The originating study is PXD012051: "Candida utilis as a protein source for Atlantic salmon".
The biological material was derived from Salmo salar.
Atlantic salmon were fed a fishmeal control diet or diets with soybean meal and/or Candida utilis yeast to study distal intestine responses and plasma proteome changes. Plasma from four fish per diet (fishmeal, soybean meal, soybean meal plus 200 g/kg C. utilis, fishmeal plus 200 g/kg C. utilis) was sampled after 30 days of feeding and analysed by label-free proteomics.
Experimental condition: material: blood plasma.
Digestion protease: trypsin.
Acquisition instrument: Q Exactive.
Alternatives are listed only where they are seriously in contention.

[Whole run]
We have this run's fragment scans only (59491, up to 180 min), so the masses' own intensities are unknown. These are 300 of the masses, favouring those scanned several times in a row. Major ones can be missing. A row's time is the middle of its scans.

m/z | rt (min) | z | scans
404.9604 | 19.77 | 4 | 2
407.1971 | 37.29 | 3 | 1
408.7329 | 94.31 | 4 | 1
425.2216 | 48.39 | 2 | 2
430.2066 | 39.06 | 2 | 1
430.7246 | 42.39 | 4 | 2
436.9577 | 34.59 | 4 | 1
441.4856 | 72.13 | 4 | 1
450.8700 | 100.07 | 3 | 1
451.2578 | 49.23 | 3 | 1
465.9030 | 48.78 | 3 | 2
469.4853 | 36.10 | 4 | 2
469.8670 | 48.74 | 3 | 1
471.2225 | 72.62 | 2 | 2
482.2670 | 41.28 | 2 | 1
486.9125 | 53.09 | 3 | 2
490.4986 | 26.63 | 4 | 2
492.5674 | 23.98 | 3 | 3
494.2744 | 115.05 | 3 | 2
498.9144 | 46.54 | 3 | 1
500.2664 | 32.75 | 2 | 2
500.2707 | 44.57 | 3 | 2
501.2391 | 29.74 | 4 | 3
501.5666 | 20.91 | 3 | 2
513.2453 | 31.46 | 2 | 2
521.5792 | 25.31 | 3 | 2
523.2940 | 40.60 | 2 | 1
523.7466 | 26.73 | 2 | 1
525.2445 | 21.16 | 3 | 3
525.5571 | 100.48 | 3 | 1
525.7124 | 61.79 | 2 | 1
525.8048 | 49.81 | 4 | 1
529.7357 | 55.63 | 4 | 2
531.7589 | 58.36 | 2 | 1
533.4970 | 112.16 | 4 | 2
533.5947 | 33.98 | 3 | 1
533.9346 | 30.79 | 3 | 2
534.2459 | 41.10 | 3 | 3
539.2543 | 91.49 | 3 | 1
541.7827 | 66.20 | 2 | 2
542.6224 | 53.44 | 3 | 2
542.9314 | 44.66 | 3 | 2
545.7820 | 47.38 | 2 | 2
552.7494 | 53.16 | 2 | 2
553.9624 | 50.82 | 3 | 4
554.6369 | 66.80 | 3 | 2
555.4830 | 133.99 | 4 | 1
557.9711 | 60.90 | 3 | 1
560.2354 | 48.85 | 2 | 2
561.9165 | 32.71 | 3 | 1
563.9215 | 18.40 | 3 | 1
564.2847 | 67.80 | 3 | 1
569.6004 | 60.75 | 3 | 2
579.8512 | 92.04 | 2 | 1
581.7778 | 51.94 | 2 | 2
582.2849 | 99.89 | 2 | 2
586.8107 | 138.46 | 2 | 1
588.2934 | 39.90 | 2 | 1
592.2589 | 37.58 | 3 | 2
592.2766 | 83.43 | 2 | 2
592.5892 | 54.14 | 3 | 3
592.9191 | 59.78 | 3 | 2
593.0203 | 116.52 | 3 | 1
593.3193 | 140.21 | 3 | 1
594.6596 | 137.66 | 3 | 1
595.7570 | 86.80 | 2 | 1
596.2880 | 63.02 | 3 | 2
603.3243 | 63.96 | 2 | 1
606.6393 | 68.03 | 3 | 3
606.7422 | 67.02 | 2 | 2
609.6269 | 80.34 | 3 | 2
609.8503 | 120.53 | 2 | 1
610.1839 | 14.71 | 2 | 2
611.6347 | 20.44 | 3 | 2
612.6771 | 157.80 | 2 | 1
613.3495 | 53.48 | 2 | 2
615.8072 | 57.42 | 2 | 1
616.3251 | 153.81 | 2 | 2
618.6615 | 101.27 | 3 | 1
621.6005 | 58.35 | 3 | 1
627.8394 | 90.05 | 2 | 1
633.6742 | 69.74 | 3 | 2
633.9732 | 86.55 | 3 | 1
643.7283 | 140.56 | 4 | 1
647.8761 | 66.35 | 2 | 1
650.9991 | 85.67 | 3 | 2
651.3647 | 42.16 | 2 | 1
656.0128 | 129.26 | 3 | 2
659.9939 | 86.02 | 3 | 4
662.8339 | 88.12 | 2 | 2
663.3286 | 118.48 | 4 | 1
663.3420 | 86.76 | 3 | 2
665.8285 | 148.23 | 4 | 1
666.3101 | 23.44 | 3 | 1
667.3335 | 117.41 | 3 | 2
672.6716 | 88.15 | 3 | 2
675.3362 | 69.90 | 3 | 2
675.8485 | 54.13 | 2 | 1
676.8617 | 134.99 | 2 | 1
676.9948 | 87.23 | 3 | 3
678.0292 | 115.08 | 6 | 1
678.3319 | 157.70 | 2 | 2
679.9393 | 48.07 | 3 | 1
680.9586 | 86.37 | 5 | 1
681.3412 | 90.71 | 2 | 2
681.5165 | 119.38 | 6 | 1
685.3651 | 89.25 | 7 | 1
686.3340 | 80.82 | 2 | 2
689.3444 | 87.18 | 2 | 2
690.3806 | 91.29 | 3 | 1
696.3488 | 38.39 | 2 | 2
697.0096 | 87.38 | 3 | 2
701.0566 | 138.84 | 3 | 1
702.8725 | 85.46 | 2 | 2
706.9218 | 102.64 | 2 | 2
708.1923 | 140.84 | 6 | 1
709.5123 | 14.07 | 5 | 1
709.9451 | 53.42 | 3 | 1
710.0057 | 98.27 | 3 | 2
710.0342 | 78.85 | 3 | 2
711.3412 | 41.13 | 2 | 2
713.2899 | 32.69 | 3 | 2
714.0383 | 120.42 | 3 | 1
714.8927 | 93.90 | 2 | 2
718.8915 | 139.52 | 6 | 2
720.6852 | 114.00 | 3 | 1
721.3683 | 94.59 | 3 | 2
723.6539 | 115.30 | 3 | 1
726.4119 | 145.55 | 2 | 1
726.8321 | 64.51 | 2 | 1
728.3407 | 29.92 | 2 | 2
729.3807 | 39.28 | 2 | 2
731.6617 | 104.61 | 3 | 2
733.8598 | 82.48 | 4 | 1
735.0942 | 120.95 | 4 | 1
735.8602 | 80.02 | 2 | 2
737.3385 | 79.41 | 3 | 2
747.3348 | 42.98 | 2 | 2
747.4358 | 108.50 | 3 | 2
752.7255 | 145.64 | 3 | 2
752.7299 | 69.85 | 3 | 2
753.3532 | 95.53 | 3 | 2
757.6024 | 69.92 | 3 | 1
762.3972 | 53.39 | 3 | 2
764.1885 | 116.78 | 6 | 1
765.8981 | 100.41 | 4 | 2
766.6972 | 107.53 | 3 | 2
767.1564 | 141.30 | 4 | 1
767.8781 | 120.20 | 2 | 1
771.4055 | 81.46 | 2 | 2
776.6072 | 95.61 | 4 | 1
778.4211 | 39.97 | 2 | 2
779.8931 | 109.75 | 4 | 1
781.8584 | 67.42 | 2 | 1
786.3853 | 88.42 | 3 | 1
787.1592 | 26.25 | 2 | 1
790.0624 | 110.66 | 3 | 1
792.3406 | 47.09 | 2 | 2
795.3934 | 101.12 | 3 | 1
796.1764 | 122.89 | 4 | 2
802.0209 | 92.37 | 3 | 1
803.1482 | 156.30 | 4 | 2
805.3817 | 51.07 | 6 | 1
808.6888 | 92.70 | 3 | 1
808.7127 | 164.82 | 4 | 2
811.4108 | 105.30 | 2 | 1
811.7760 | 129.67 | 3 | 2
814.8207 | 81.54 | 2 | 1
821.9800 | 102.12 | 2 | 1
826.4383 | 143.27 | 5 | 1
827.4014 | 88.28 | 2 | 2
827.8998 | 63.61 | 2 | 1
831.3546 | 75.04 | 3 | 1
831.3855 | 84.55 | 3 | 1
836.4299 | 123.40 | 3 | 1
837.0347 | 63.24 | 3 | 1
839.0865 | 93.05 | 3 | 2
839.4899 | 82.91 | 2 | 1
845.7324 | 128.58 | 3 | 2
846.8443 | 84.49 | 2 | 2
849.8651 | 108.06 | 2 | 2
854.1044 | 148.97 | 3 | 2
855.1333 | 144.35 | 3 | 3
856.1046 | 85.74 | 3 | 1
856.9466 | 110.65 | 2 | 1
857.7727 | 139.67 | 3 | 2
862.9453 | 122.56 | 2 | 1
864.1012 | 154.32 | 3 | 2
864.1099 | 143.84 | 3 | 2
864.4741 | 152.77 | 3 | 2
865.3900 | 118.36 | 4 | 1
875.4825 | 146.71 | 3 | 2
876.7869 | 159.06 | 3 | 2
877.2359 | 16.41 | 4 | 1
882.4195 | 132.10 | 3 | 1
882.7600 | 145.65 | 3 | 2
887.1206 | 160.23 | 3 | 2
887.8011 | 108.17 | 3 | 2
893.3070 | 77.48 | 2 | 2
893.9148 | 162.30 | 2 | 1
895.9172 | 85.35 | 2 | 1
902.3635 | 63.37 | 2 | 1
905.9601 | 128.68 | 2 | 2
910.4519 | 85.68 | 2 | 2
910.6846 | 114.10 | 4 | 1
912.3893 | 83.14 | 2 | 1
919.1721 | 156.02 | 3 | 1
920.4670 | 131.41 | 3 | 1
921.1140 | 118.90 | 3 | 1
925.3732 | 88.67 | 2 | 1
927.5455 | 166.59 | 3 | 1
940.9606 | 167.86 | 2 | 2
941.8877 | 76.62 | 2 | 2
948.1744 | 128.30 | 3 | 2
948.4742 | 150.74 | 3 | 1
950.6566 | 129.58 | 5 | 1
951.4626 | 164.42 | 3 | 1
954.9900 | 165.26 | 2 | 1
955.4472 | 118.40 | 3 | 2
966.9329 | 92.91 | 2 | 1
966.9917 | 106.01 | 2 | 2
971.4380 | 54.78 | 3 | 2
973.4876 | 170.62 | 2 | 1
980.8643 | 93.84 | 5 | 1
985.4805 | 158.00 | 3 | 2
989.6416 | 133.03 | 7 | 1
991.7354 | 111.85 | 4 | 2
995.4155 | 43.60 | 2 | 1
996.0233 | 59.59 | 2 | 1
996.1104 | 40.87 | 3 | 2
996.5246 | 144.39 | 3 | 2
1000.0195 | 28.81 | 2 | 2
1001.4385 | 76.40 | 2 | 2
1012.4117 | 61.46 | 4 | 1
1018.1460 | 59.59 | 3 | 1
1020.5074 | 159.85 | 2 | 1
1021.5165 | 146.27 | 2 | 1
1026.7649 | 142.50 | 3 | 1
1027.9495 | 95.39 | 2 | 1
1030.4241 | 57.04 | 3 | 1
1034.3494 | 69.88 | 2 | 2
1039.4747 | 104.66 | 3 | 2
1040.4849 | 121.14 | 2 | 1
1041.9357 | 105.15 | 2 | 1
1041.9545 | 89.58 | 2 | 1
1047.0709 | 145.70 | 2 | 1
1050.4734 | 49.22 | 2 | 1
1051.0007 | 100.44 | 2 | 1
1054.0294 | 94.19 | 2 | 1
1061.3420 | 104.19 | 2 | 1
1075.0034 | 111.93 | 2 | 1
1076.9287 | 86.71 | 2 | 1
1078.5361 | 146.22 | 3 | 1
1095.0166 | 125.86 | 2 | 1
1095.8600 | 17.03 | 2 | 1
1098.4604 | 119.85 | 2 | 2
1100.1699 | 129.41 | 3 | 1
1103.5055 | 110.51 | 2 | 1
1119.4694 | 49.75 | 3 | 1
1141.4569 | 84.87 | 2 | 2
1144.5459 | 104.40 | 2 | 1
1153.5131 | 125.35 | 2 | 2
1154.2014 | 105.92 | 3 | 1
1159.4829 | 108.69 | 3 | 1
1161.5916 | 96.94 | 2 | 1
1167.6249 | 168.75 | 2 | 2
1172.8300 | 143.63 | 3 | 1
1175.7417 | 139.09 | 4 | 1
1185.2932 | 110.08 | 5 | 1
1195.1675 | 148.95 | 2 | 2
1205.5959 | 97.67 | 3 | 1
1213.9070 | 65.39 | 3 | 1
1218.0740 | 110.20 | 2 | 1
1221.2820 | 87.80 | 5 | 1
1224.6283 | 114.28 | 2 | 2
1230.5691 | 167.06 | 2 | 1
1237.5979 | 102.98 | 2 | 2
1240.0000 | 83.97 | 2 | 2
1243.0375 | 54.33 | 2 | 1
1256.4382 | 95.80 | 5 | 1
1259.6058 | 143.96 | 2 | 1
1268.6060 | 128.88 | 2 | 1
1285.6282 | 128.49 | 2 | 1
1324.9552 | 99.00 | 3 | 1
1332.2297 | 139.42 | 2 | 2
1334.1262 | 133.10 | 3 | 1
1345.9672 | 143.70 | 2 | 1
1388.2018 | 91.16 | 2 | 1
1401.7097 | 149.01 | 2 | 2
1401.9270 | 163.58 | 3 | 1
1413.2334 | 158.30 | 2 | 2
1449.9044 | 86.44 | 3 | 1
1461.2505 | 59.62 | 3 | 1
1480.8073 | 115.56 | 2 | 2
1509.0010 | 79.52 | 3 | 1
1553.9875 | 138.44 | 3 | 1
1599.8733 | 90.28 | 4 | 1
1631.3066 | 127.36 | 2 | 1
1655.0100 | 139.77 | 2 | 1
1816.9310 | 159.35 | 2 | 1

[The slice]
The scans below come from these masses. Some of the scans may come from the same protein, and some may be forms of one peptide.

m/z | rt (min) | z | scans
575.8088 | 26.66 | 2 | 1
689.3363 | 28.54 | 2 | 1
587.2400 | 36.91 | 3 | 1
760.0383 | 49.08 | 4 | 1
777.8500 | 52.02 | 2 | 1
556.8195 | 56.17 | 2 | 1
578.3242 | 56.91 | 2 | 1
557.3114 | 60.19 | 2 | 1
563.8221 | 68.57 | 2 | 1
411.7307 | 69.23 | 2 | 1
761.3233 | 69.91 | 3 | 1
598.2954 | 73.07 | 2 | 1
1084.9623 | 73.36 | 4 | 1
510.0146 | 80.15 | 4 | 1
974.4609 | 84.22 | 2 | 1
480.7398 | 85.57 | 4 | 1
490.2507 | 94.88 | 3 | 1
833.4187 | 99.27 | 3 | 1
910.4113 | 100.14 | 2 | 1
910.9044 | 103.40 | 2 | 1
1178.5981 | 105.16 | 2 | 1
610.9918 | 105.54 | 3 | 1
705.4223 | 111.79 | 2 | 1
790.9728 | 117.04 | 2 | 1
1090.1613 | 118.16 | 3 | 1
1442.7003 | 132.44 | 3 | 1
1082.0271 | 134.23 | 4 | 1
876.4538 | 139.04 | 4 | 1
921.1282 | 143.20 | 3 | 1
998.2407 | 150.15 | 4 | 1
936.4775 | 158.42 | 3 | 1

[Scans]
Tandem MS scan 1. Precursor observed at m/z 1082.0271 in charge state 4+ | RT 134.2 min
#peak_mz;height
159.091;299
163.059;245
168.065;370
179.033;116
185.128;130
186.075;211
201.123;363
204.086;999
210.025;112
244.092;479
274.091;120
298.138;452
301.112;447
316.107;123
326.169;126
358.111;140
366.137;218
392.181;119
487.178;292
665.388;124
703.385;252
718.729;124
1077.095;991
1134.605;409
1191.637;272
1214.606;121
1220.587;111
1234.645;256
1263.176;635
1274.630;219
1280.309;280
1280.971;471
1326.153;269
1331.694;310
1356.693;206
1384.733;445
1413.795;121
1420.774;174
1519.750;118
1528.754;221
Sequence: DQGADPDTDQEVNTAGWGSLN[+0.9840]NLGSRPDKLQELVIAVMNR
Estimated probability: 50%
Other contenders: DQGADPDTDQEVNTAGWGSLNN[+0.9840]LGSRPDKLQELVIAVMNR 5%
The peaks do not settle the modification site.
Source protein: trypsin (LOC101448046, M4V2E4), if the peptide is right
Fragment annotation (best match):
immonium W	159.091
internal IA	185.128
internal SL	201.123
b2	244.092
b3	301.112
b5	487.178
y6	703.385
y19²⁺	1077.095
y20²⁺	1134.605
y22²⁺	1234.645
y23²⁺	1263.176
y35³⁺	1280.309
y25²⁺	1384.733

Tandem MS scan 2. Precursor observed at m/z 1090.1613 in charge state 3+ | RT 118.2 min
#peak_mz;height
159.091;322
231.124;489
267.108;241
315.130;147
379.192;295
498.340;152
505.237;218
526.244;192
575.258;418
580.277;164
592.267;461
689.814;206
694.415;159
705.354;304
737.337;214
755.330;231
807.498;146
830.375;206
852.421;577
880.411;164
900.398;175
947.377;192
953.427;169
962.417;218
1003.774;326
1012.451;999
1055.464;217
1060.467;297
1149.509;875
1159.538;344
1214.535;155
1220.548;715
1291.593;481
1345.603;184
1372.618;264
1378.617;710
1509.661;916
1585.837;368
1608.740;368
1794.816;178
Sequence: MKHEC[+57.0215]GGFLVADQWVMSAAHC[+57.0215]FLSGSEGR at M+1
Estimated probability: 99%
Source protein: trypsin (LOC101448046, M4V2E4)
Fragment annotation:
immonium W	159.091
internal HE	267.108
internal ADQ	315.130
b3-H2O	379.192
y5	505.237
b4	526.244
y10²⁺	575.258
b10²⁺	580.277
y6	592.267
y13²⁺	689.814
y7	705.354
b13²⁺	737.337
y14²⁺	755.330
b14²⁺	830.375
y8	852.421
b8	947.377
y17-NH3²⁺	953.427
y9	1012.451
b9	1060.467
y10	1149.509
b10	1159.538
y11	1220.548
y12	1291.593
b12	1345.603
y13	1378.617
y14	1509.661
y15	1608.740
y16	1794.816

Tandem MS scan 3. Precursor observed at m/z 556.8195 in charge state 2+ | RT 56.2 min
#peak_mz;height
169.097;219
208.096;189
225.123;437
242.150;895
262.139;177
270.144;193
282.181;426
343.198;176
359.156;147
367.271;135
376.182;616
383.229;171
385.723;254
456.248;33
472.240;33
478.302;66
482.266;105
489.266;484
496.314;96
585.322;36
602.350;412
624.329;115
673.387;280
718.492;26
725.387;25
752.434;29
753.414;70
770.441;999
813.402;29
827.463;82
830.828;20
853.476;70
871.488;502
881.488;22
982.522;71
Sequence: LQTPALINDK
Estimated probability: 99%
Source protein: Plasminogen (plg, A0A1S3S8H0)
Fragment annotation:
internal PA	169.097
b2-NH3	225.123
b2	242.150
y2	262.139
internal TPA	270.144
internal PAL	282.181
b3	343.198
y3-NH3	359.156
y3	376.182
internal TPAL	383.229
y7²⁺	385.723
internal LIND	456.248
y4-NH3	472.240
y4	489.266
y5-NH3	585.322
y5	602.350
y6	673.387
y7-H2O	752.434
y7-NH3	753.414
y7	770.441
y8-H2O	853.476
y8	871.488
y9-NH3	982.522

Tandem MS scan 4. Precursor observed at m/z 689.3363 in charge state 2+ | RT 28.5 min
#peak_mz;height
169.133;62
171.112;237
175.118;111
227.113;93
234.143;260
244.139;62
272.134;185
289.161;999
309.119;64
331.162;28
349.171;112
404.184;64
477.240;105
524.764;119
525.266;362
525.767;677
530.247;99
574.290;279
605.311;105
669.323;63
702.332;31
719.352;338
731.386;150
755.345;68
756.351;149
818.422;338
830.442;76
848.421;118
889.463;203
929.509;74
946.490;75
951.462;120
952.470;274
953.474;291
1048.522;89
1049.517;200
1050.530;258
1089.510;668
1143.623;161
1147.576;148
Sequence: VC[+57.0215]NRPAYLDNR
Estimated probability: 75%
Source protein: Plasminogen (LOC106571394, A0A1S3MAB2), if the peptide is right
Fragment annotation:
y1	175.118
y2-NH3	272.134
y2	289.161
y3	404.184
b4	530.247
y7	848.421
b9	1089.510

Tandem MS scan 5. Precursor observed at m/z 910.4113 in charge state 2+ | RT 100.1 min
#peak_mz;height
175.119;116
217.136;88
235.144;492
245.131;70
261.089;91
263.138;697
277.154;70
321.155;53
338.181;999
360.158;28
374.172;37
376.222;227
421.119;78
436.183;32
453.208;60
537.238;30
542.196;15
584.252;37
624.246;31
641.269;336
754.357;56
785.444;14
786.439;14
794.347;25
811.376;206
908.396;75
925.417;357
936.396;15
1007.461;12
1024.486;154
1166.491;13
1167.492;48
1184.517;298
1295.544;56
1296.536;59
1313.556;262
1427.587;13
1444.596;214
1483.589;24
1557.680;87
Sequence: VYLMEC[+57.0215]VNGIGMDYR
Estimated probability: 99%
Source protein: Plasminogen (plg, A0A1S3S8H0)
Fragment annotation:
y1	175.119
a2	235.144
b2-H2O	245.131
internal ME	261.089
b2	263.138
internal YL	277.154
y2-NH3	321.155
y2	338.181
internal LME	374.172
b3	376.222
internal MEC[+57.0215]	421.119
y3-NH3	436.183
y3	453.208
internal YLME	537.238
y4	584.252
y5-NH3	624.246
y5	641.269
y6	754.357
y7-NH3	794.347
y7	811.376
y8-NH3	908.396
y8	925.417
y9-NH3	1007.461
y9	1024.486
y10-NH3	1167.492
y10	1184.517
y11-H2O	1295.544
y11-NH3	1296.536
y11	1313.556
y12	1444.596
y13	1557.680

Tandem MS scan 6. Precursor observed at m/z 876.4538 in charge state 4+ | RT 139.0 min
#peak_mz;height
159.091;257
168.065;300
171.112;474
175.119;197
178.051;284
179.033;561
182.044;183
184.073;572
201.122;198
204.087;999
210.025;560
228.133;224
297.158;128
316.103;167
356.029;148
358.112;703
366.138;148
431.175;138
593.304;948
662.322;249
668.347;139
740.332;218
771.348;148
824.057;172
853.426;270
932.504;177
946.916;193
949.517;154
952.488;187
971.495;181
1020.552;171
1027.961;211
Sequence: VAVSEVVHQASLDVDEAGVTAAAATGVVLM[+15.9949]PFSSR at M+3
Estimated probability: 90%
Source protein: Thyroxine-binding globulin (LOC106585699, A0A1S3PJY5)
Fragment annotation:
b2	171.112
y1	175.119
internal AGV	228.133
y5²⁺	297.158
y5	593.304
b13²⁺	668.347
y6	740.332
y7	853.426
b9	949.517
y8	952.488
b10	1020.552

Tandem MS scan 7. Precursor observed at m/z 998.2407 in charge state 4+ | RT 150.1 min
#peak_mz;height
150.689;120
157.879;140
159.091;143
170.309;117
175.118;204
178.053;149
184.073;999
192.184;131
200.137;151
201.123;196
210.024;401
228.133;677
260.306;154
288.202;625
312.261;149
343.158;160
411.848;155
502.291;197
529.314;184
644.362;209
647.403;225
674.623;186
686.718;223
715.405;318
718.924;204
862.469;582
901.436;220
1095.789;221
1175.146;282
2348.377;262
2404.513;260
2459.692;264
Sequence: NITPEEEVPEAETMLKDDTIAAAAAADTEVFAAAVDIR at M+2
Estimated probability: 60%
Source protein: Uncharacterized protein isoform X1 (LOC106589948, A0A1S3Q909), if the peptide is right
Fragment annotation:
y1	175.118
a2	200.137
b2	228.133
y2	288.202
y4	502.291
y6	644.362
y7	715.405
y8	862.469

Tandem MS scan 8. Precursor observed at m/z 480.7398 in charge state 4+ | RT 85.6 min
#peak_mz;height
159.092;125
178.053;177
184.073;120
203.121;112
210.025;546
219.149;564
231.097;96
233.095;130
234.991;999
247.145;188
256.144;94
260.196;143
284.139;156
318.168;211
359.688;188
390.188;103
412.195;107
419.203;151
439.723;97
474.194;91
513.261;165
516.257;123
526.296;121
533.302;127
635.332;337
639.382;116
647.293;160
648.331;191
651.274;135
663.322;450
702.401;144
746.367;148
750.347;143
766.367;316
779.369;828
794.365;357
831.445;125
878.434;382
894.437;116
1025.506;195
Sequence: FDRPFMVFVMDRETK at M+2
Estimated probability: 99%
Source protein: Thyroxine-binding globulin (LOC106585699, A0A1S3PJY5)
Fragment annotation:
y6²⁺	390.188
b3	419.203
y7²⁺	439.723
y8²⁺	513.261
b4	516.257
y4	533.302
a5	635.332
y5	648.331
b5	663.322
a6	766.367
y6	779.369
b6	794.365
y7	878.434
y8	1025.506

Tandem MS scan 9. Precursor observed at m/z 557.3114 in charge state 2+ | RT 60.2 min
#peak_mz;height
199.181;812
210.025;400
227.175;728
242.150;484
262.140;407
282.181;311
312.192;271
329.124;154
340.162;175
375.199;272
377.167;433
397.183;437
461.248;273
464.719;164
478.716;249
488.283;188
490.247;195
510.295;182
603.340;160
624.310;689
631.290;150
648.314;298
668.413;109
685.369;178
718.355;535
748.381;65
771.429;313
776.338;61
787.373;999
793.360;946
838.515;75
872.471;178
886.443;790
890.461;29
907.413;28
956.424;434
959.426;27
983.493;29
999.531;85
Relative to scan 3, this peptide measures about 0.98 Da heavier. Shared peaks include that scan's b2 and y2. Moved by the same mass: scan 3's y3 to 377.167, y4 to 490.247, y5 to 603.340, y7 to 771.429, y8 to 872.471.
Sequence: LQTPALIN[+0.9840]DK
Estimated probability: 98%
Source protein: Plasminogen (plg, A0A1S3S8H0)
Fragment annotation:
b2	242.150
y2	262.140
y3	377.167
y4	490.247
y5	603.340
y7	771.429
y8	872.471

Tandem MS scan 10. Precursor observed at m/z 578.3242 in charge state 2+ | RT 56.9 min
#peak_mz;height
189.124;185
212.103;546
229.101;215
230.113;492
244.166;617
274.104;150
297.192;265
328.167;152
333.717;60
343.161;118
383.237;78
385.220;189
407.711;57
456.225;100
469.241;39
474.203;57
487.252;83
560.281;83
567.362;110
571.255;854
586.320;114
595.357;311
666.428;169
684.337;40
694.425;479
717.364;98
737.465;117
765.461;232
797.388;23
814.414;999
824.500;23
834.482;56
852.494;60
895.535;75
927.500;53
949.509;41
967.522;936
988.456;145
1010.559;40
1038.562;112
Sequence: LDRPIVASDAV
Estimated probability: 99%
Source protein: trypsin (LOC101448046, M4V2E4)
Fragment annotation:
y2	189.124
internal ASD	274.104
b7²⁺	383.237
b3	385.220
a5	567.362
b5	595.357
a6	666.428
b6	694.425
a7	737.465
b7	765.461
a8	824.500
b8-H2O	834.482
b8	852.494
b9-H2O	949.509
b9	967.522
a10	1010.559
b10	1038.562

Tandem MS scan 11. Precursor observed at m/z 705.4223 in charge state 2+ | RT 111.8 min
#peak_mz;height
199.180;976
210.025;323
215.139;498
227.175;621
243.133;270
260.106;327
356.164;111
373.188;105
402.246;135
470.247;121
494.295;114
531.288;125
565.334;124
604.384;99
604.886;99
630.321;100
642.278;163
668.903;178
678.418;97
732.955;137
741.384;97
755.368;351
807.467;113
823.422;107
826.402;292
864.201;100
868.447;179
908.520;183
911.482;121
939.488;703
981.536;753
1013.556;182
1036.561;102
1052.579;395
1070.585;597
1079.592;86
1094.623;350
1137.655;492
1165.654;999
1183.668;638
Sequence: LILGPDRTDIALL
Estimated probability: 99%
Source protein: Plasminogen (plg, A0A1S3S8H0)
Fragment annotation:
a2	199.180
b2	227.175
b9	981.536
y9	1013.556
y10-H2O	1052.579
y10	1070.585
b10	1094.623
a11	1137.655
b11	1165.654
y11	1183.668

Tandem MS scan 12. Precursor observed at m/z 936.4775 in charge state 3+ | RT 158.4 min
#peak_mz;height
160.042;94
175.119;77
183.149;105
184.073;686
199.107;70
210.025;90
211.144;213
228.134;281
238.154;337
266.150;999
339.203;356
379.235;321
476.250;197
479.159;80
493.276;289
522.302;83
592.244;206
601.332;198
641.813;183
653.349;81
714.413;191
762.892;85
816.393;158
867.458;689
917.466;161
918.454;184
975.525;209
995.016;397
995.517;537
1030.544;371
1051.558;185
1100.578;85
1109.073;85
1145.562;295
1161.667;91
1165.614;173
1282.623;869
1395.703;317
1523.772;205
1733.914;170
Sequence: none found

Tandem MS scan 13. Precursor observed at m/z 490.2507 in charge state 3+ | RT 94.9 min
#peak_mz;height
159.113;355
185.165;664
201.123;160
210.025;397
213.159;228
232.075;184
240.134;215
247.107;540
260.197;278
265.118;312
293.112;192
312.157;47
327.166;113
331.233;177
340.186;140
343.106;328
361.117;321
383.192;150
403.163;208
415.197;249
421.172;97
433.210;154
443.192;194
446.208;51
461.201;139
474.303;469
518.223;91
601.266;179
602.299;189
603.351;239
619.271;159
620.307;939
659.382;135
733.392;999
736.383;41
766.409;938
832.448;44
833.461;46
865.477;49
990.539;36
Sequence: EYSVGTVLEC[+57.0215]AIK
Estimated probability: 99%
Source protein: Plasminogen (plg, A0A1S3S8H0)
Fragment annotation:
y2	260.197
a2	265.118
b2	293.112
y3	331.233
internal EC[+57.0215]A-H2O	343.106
internal EC[+57.0215]A	361.117
internal LEC[+57.0215]	403.163
b4-H2O	461.201
b5-H2O	518.223
y5-H2O	602.299
b6-H2O	619.271
y5	620.307
y6	733.392

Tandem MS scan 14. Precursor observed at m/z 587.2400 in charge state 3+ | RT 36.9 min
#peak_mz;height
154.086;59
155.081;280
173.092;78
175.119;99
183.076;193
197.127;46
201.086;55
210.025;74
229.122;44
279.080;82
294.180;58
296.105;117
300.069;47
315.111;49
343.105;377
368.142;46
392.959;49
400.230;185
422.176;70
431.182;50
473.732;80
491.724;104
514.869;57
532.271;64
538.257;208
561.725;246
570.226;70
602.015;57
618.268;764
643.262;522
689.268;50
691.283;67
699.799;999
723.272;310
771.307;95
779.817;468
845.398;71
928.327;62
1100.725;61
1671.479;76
Sequence: EAC[+57.0215]YC[+57.0215]EREERDEL at M+1
Estimated probability: 99%
Source protein: Uncharacterized protein isoform X1 (LOC106589948, A0A1S3Q909)
Fragment annotation:
a2	173.092
b2-H2O	183.076
b2	201.086
b3-H2O	343.105
y7²⁺	473.732
y4	532.271
y8²⁺	538.257
y9²⁺	618.268
y10-NH3²⁺	691.283
y10²⁺	699.799
y11-NH3²⁺	771.307
y11²⁺	779.817

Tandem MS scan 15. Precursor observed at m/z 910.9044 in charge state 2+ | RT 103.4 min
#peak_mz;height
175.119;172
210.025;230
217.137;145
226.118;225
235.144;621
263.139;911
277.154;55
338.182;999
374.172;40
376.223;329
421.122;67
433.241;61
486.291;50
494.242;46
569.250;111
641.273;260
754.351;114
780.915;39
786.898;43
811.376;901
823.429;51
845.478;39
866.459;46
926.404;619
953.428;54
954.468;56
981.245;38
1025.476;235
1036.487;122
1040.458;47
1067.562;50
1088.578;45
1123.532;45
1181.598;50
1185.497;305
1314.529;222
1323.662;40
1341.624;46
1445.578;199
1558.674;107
Compared with scan 5, this peptide measures about 0.99 Da heavier. Shared peaks include that scan's b2, b3, y1, y2, y5, y6 and y7. Shifted by that mass: scan 5's y8 to 926.404, y9 to 1025.476, y10 to 1185.497, y11 to 1314.529, y12 to 1445.578.
Sequence: VYLMEC[+57.0215]VN[+0.9840]GIGMDYR
Estimated probability: 99%
Source protein: Plasminogen (plg, A0A1S3S8H0)
Fragment annotation:
y1	175.119
a2	235.144
b2	263.139
internal YL	277.154
y2	338.182
internal LME	374.172
b3	376.223
internal MEC[+57.0215]	421.122
y5	641.273
y6	754.351
y7	811.376
y8	926.404
y9	1025.476
y10	1185.497
y11	1314.529
y12	1445.578
y13	1558.674

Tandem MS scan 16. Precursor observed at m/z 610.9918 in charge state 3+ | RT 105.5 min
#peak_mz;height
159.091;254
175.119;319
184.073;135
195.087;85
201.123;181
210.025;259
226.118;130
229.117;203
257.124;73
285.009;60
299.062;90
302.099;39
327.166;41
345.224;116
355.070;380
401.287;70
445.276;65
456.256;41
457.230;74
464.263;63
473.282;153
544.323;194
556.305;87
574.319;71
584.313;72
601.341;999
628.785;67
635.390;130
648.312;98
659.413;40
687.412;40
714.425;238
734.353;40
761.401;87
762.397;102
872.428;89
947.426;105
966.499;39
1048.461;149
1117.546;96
Sequence: YPLSLLEDGELGAQVAR
Estimated probability: 99%
Source protein: Alpha-2-antiplasmin-like (LOC106603572, A0A1S3RM62)
Fragment annotation:
y1	175.119
internal LS	201.123
internal GAQ	257.124
internal EDG	302.099
y3	345.224
y4-NH3	456.256
y4	473.282
y5	544.323
b5	574.319
y6-NH3	584.313
y6	601.341
a6	659.413
b6	687.412
y7	714.425
b10	1117.546

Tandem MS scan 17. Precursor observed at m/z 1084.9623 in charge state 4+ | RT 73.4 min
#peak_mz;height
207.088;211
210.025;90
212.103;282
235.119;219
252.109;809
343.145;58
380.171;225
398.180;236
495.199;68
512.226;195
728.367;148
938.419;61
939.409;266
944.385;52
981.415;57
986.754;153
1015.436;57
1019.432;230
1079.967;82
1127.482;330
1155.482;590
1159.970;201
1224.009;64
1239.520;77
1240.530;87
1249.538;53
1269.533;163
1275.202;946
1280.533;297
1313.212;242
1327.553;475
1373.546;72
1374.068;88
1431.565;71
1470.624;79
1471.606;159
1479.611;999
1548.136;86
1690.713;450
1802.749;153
Sequence: YPHNPNMTPSTHPN[+0.9840]ADLESNFC[+57.0215]RNPDGDSEGPWC[+57.0215]YTR at M+2
Estimated probability: 55%
Other contenders: YPHNPNMTPSTHPNADLESNFC[+57.0215]RN[+0.9840]PDGDSEGPWC[+57.0215]YTR at M+2 10%; YPHNPNMTPSTHPNADLESN[+0.9840]FC[+57.0215]RNPDGDSEGPWC[+57.0215]YTR at M+2 10%; YPHNPNMTPSTHPNADLESNFC[+57.0215]RNPDGDSEGPWC[+57.0215]YTR at M+3 10%
The 1 Da shift has two readings: isotope or deamidation.
Source protein: Plasminogen (plg, A0A1S3S8H0)
Fragment annotation (best match):
internal NP	212.103
internal PH	235.119
internal HN	252.109
internal PNM	343.145
b3-H2O	380.171
b3	398.180
b4-NH3	495.199
b4	512.226
y7	939.409
y25³⁺	986.754
y35⁴⁺	1019.432
precursor-H2O⁴⁺	1079.967
y29³⁺	1127.482
y9	1155.482
y20²⁺	1224.009
b11	1240.530
y33³⁺	1275.202
y21²⁺	1280.533
y34³⁺	1313.212
y11	1327.553
y23²⁺	1373.546
y25-H2O²⁺	1470.624
y25²⁺	1479.611
y26²⁺	1548.136
y29²⁺	1690.713

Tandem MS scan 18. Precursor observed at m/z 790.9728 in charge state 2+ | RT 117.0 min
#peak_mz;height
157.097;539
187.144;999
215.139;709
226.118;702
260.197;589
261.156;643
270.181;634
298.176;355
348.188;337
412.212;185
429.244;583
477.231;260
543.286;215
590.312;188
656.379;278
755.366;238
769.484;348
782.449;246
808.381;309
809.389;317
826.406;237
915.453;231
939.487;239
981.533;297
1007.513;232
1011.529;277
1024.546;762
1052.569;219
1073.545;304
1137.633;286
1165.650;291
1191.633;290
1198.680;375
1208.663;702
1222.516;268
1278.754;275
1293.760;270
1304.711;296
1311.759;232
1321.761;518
Sequence: [+43.0058]-LILGPDRTDIALLK
Estimated probability: 85%
Source protein: Plasminogen (plg, A0A1S3S8H0)
Fragment annotation:
b1	157.097
y2	260.197
b2	270.181
y12²⁺	656.379
precursor-NH3²⁺	782.449
b9-NH3	1007.513
b9	1024.546
b10	1137.633
b11-NH3	1191.633
y11	1198.680
b11	1208.663
y12-H2O	1293.760
b12-NH3	1304.711
y12	1311.759
b12	1321.761

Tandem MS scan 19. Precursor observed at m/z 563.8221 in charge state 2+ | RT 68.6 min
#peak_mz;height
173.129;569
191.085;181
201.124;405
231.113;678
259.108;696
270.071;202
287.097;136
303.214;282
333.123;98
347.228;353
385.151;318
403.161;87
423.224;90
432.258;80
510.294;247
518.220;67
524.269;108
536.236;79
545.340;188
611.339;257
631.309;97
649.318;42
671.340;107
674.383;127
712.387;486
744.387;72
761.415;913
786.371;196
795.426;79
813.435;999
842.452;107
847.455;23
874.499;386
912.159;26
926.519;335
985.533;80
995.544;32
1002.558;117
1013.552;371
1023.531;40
Sequence: LSITTTYSLK
Estimated probability: 99%
Source protein: Thyroxine-binding globulin (LOC106585699, A0A1S3PJY5)
Fragment annotation:
a2	173.129
b2	201.124
y3	347.228
y4	510.294
y5	611.339
y6	712.387
y7-H2O	795.426
y7	813.435
y8	926.519
y9-H2O	995.544
y9	1013.552

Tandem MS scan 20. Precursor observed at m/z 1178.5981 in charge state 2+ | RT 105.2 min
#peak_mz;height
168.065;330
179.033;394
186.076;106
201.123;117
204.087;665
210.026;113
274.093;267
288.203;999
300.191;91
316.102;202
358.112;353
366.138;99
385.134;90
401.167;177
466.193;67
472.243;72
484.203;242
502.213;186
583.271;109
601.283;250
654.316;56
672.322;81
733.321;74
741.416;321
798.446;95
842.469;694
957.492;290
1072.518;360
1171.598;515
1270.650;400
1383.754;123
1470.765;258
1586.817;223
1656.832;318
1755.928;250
Sequence: VEGDTVVADSLVVDDTPAAVDIR
Estimated probability: 99%
Source protein: Uncharacterized protein isoform X1 (LOC106589948, A0A1S3Q909)
Fragment annotation:
a2	201.123
y2	288.203
internal TVV	300.191
b4	401.167
b5-H2O	484.203
b5	502.213
b6-H2O	583.271
b6	601.283
y7	741.416
y8	842.469
y9	957.492
y10	1072.518
y11	1171.598
y12	1270.650
y13	1383.754
y14	1470.765
y16	1656.832
y17	1755.928

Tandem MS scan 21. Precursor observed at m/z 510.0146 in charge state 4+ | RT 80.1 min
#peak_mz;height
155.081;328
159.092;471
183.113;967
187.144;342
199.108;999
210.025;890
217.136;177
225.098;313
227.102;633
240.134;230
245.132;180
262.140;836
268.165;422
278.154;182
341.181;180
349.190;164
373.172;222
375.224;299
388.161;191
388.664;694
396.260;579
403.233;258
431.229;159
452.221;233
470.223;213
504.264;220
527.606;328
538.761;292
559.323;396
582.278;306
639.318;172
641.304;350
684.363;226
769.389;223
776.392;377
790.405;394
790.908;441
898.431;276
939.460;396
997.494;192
Sequence: KPGLYTTISHYSQWIDK
Estimated probability: 99%
Source protein: trypsin (LOC101448046, M4V2E4)
Fragment annotation:
immonium W	159.092
y2	262.140
internal PGL	268.165
y3	375.224
internal SHY	388.161
b4	396.260
internal PGLY	431.229
y8²⁺	538.761
b5	559.323
y9²⁺	582.278
y6	776.392
y7	939.460

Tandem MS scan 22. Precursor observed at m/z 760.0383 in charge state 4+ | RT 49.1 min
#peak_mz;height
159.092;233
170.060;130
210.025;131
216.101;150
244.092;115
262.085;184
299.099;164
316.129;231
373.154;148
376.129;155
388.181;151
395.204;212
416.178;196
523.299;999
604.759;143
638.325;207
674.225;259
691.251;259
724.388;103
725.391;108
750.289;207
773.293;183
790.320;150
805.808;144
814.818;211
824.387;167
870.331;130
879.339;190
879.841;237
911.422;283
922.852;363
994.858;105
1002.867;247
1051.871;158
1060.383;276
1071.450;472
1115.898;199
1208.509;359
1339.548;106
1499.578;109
Sequence: WETC[+57.0215]NVQDC[+57.0215]SEEC[+57.0215]MHC[+57.0215]SGEDYRGK
Estimated probability: 99%
Source protein: Plasminogen (plg, A0A1S3S8H0)
Fragment annotation:
immonium W	159.092
internal QD	244.092
internal TC[+57.0215]	262.085
b2	316.129
internal TC[+57.0215]N	376.129
y4	523.299
y10²⁺	604.759
y5	638.325
b5-NH3	674.225
b5	691.251
y12²⁺	750.289
b6-NH3	773.293
b6	790.320
y13-H2O²⁺	805.808
y13²⁺	814.818
y7	824.387
y14-H2O²⁺	870.331
y14²⁺	879.339
y14²⁺ M+1	879.841
y8	911.422
y15²⁺	922.852
y16²⁺	1002.867
y17-NH3²⁺	1051.871
y17²⁺	1060.383
y9	1071.450
y18-NH3²⁺	1115.898
y10	1208.509
y11	1339.548
y12	1499.578

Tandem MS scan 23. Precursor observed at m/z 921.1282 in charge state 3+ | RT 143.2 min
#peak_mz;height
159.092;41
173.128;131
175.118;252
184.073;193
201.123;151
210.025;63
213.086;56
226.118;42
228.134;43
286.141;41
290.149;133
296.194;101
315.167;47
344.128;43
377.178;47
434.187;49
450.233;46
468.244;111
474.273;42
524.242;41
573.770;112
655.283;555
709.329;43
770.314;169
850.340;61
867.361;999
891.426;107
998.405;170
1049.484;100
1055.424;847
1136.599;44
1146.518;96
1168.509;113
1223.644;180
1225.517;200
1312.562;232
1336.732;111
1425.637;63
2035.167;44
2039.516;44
Sequence: LSITTTYSLKDILSGIGMPDMFSDR
Estimated probability: 99%
Source protein: Thyroxine-binding globulin (LOC106585699, A0A1S3PJY5)
Fragment annotation:
a2	173.128
y1	175.118
b2	201.123
internal PD	213.086
internal GIG	228.134
y2	290.149
b3-H2O	296.194
internal SGIG	315.167
internal MPD	344.128
y3	377.178
y7²⁺	434.187
y4	524.242
y5	655.283
y6	770.314
y7-NH3	850.340
y7	867.361
y16²⁺	891.426
y8	998.405
y9	1055.424
y10	1168.509
b11	1223.644
y11	1225.517
y12	1312.562
b12	1336.732
y13	1425.637

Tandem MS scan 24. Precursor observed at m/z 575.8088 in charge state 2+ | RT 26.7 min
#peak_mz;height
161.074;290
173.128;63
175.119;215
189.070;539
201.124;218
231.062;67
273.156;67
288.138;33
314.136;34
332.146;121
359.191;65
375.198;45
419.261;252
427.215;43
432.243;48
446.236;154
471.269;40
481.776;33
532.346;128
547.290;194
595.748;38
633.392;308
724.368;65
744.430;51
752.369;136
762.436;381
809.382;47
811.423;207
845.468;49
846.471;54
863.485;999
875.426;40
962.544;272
Sequence: GMVTETISGKK
Estimated probability: 99%
Source protein: Plasminogen (plg, A0A1S3S8H0)
Fragment annotation:
a2	161.074
internal VT-CO	173.128
b2	189.070
internal VT	201.124
internal SGK	273.156
b3	288.138
internal TET-H2O	314.136
internal TET	332.146
internal TISG	359.191
y4	419.261
y8²⁺	432.243
y9²⁺	481.776
y5	532.346
y10²⁺	547.290
y6	633.392
y7-H2O	744.430
y7	762.436
y8-H2O	845.468
y8-NH3	846.471
y8	863.485
y9	962.544

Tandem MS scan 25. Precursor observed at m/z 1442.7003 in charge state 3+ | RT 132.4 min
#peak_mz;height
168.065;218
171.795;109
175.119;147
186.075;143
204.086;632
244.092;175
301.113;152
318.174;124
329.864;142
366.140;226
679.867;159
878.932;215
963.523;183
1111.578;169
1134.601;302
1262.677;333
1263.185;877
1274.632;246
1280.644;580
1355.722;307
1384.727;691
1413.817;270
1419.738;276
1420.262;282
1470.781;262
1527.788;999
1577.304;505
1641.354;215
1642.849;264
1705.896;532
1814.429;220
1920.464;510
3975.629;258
Sequence: DQGADPDTDQEVNTAGWGSLN[+0.9840]NLGSRPDKLQELVIAVMNR at M+1
Estimated probability: 45%
Other contenders: DQGADPDTDQEVNTAGWGSLNN[+0.9840]LGSRPDKLQELVIAVMNR at M+1 40%
Source protein: trypsin (LOC101448046, M4V2E4)
Fragment annotation (best match):
y1	175.119
b2	244.092
b3	301.113
y17²⁺	963.523
y20²⁺	1134.601
y23²⁺	1263.185
y25²⁺	1384.727
y12	1413.817
y26²⁺	1420.262
y27²⁺	1470.781
y28²⁺	1527.788
y29²⁺	1577.304
y31²⁺	1705.896

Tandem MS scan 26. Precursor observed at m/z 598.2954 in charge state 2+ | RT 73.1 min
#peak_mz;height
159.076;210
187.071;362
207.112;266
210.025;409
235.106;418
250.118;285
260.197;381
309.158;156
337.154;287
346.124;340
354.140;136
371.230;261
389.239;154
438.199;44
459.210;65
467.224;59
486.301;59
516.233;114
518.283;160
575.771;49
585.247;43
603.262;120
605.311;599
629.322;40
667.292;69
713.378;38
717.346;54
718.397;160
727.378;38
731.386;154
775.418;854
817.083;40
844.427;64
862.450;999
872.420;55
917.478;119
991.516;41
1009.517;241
Sequence: ADFSGISEELK
Estimated probability: 99%
Source protein: Thyroxine-binding globulin (LOC106585699, A0A1S3PJY5)
Fragment annotation:
a2	159.076
b2	187.071
internal FS-CO	207.112
internal FS	235.106
y2	260.197
internal SEE	346.124
y3-H2O	371.230
y3	389.239
internal ISEE	459.210
y4	518.283
y5	605.311
y6	718.397
y7	775.418
y8	862.450
y9-H2O	991.516
y9	1009.517

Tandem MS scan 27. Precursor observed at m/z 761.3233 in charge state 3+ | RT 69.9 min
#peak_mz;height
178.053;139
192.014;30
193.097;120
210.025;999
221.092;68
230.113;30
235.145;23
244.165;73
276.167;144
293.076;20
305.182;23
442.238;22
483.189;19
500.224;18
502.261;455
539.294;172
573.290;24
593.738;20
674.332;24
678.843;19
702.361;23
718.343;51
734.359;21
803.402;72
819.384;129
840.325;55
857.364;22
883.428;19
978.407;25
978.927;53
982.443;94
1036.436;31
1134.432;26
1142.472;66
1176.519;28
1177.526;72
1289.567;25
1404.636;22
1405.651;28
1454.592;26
Sequence: NPDNERMPWC[+57.0215]YTTDPETR
Estimated probability: 90%
Source protein: Plasminogen (plg, A0A1S3S8H0)
Fragment annotation:
y2	276.167
y4	502.261
y6	718.343
y7	819.384
b7-NH3	840.325
b7	857.364
y15²⁺	978.407
y8	982.443
y9	1142.472

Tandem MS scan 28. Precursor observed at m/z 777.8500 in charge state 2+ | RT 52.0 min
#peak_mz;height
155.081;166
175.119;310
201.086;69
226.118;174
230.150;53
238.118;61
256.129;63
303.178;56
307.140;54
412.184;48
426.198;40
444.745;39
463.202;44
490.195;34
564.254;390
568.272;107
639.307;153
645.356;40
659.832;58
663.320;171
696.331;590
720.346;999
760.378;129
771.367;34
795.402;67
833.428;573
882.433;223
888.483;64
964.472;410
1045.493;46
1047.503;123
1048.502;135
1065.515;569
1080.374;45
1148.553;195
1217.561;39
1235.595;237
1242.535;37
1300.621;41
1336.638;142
Sequence: GPTSM[+15.9949]TMLGVTC[+57.0215]QR
Estimated probability: 90%
Source protein: Plasminogen (plg, A0A1S3S8H0)
Fragment annotation:
b2	155.081
y1	175.119
b3-H2O	238.118
b3	256.129
y2	303.178
b5-CH4SO	426.198
y3	463.202
b5	490.195
y4	564.254
y5	663.320
y6	720.346
b8-CH4SO	771.367
y7	833.428
y8	964.472
y9-H2O	1047.503
y9-NH3	1048.502
y9	1065.515
y10-CH4SO	1148.553
y12-CH4SO	1336.638

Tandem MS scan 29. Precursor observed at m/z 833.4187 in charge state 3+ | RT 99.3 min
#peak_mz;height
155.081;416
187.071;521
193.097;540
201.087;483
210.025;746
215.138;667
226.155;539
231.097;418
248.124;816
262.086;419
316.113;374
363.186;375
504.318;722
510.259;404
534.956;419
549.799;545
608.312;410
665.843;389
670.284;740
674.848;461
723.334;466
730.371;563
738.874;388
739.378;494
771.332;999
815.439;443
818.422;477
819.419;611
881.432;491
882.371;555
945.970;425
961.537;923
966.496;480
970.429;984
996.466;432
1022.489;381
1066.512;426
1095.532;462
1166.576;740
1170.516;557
Sequence: KPGLYTTISHYSQWIDKTMTQ
Estimated probability: 90%
Source protein: trypsin (LOC101448046, M4V2E4)
Fragment annotation:
b2	226.155
y2-NH3	231.097
y2	248.124
b10²⁺	549.799
y5	608.312
b12-H2O²⁺	665.843
b12²⁺	674.848
y6	723.334
b13-NH3²⁺	730.371
b13²⁺	738.874
b13²⁺ M+1	739.378
b16²⁺	945.970
b9	961.537
y8	1022.489

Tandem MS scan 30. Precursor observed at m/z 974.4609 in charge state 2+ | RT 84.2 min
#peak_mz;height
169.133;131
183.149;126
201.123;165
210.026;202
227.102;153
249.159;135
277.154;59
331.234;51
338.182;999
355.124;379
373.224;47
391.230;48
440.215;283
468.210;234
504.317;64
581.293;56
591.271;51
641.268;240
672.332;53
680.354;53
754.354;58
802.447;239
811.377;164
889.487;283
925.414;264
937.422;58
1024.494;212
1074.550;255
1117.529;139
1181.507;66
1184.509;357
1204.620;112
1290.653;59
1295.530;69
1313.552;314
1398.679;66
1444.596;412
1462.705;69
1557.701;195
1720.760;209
Against scan 5, this peptide measures about 128.10 Da heavier. Shared peaks include that scan's y6, y7, y8, y9, y10, y11, y12 and y13. Shifted by that mass: scan 5's b2 to 391.230 (b3 here), b3 to 504.317 (b4 here).
Sequence: KVYLMEC[+57.0215]VNGIGMDYR
Estimated probability: 99%
Source protein: Plasminogen (plg, A0A1S3S8H0)
Fragment annotation:
internal YL-CO	249.159
internal YL	277.154
y2	338.182
b3-H2O	373.224
b3	391.230
b4	504.317
y5	641.268
y6	754.354
y7	811.377
y8	925.414
y9	1024.494
y10	1184.509
y11-H2O	1295.530
y11	1313.552
y12	1444.596
y13	1557.701
y14	1720.760

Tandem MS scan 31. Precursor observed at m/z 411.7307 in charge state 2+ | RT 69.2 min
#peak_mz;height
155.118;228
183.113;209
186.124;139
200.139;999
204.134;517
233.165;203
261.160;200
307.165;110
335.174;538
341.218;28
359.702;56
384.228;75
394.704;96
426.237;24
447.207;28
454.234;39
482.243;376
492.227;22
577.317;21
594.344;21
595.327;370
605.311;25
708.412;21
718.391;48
Sequence: NILFMGK
Estimated probability: 99%
Source protein: Thyroxine-binding globulin (LOC106585699, A0A1S3PJY5)
Fragment annotation:
y2-H2O	186.124
a2	200.139
y2	204.134
internal LF-CO	233.165
internal LF	261.160
y3	335.174
b3	341.218
y4	482.243
y5	595.327
y6	708.412

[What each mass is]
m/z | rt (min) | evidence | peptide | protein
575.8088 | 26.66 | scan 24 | GMVTETISGKK | plg
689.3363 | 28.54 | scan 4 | VC[+57.0215]NRPAYLDNR (uncertain) | Plasminogen (A0A1S3MAB2), if the peptide is right
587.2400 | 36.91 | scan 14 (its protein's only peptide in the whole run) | EAC[+57.0215]YC[+57.0215]EREERDEL at M+1 | Uncharacterized protein isoform X1 (A0A1S3Q909) (rests on one peptide)
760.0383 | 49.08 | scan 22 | WETC[+57.0215]NVQDC[+57.0215]SEEC[+57.0215]MHC[+57.0215]SGEDYRGK | plg
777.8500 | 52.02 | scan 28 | GPTSM[+15.9949]TMLGVTC[+57.0215]QR | plg
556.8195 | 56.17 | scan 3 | LQTPALINDK | plg
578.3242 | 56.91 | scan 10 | LDRPIVASDAV | trypsin (M4V2E4)
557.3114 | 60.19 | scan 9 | LQTPALIN[+0.9840]DK | plg
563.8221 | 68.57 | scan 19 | LSITTTYSLK | Thyroxine-binding globulin (A0A1S3PJY5)
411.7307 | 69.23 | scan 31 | NILFMGK | Thyroxine-binding globulin (A0A1S3PJY5)
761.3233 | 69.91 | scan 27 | NPDNERMPWC[+57.0215]YTTDPETR | plg
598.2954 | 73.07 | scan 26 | ADFSGISEELK | Thyroxine-binding globulin (A0A1S3PJY5)
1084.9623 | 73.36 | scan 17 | YPHNPNMTPSTHPN[+0.9840]ADLESNFC[+57.0215]RNPDGDSEGPWC[+57.0215]YTR at M+2 (uncertain) | plg
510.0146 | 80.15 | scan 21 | KPGLYTTISHYSQWIDK | trypsin (M4V2E4)
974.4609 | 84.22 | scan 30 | KVYLMEC[+57.0215]VNGIGMDYR | plg
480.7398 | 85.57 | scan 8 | FDRPFMVFVMDRETK at M+2 | Thyroxine-binding globulin (A0A1S3PJY5)
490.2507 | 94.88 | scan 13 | EYSVGTVLEC[+57.0215]AIK | plg
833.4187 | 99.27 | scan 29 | KPGLYTTISHYSQWIDKTMTQ | trypsin (M4V2E4)
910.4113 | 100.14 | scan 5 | VYLMEC[+57.0215]VNGIGMDYR | plg
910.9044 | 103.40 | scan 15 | VYLMEC[+57.0215]VN[+0.9840]GIGMDYR | plg
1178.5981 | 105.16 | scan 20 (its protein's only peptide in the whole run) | VEGDTVVADSLVVDDTPAAVDIR | Uncharacterized protein isoform X1 (A0A1S3Q909) (rests on one peptide)
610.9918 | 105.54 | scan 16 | YPLSLLEDGELGAQVAR | Alpha-2-antiplasmin-like (A0A1S3RM62)
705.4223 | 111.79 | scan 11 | LILGPDRTDIALL | plg
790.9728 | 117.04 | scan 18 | [+43.0058]-LILGPDRTDIALLK | plg
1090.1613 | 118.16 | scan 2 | MKHEC[+57.0215]GGFLVADQWVMSAAHC[+57.0215]FLSGSEGR at M+1 | trypsin (M4V2E4)
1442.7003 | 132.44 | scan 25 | DQGADPDTDQEVNTAGWGSLN[+0.9840]NLGSRPDKLQELVIAVMNR at M+1 (uncertain) | trypsin (M4V2E4)
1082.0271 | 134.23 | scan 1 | DQGADPDTDQEVNTAGWGSLN[+0.9840]NLGSRPDKLQELVIAVMNR (only a guess) | trypsin (M4V2E4), if the peptide is right
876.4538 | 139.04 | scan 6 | VAVSEVVHQASLDVDEAGVTAAAATGVVLM[+15.9949]PFSSR at M+3 | Thyroxine-binding globulin (A0A1S3PJY5)
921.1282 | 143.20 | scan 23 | LSITTTYSLKDILSGIGMPDMFSDR | Thyroxine-binding globulin (A0A1S3PJY5)
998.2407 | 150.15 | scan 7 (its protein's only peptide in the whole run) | NITPEEEVPEAETMLKDDTIAAAAAADTEVFAAAVDIR at M+2 (uncertain) | Uncharacterized protein isoform X1 (A0A1S3Q909), if the peptide is right (rests on one peptide)
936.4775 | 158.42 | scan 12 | not assigned | -

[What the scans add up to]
- Scans 2, 10, 21, 25 and 29: 5 peptides of trypsin (LOC101448046, M4V2E4). These scans cover residues 12-40, 84-94, 102-141 and 199-219 of its 219 residues. Scan 1 may belong here too.
- Scans 3, 5, 9, 11, 13, 15, 17, 18, 22, 24, 27, 28 and 30: 11 peptides of Plasminogen (plg, A0A1S3S8H0). These scans cover residues 39-51, 96-111, 130-166, 172-195, 325-342, 379-389, 487-500 and 651-674 of its 805 residues.
- Scans 6, 8, 19, 23, 26 and 31: 6 peptides of Thyroxine-binding globulin (LOC106585699, A0A1S3PJY5). These scans cover residues 394-464 and 471-492 of its 499 residues.
- Scans 14 and 20: 2 peptides of Uncharacterized protein isoform X1 (LOC106589948, A0A1S3Q909). These scans cover residues 87-109 and 608-620 of its 620 residues. Scan 7 may belong here too.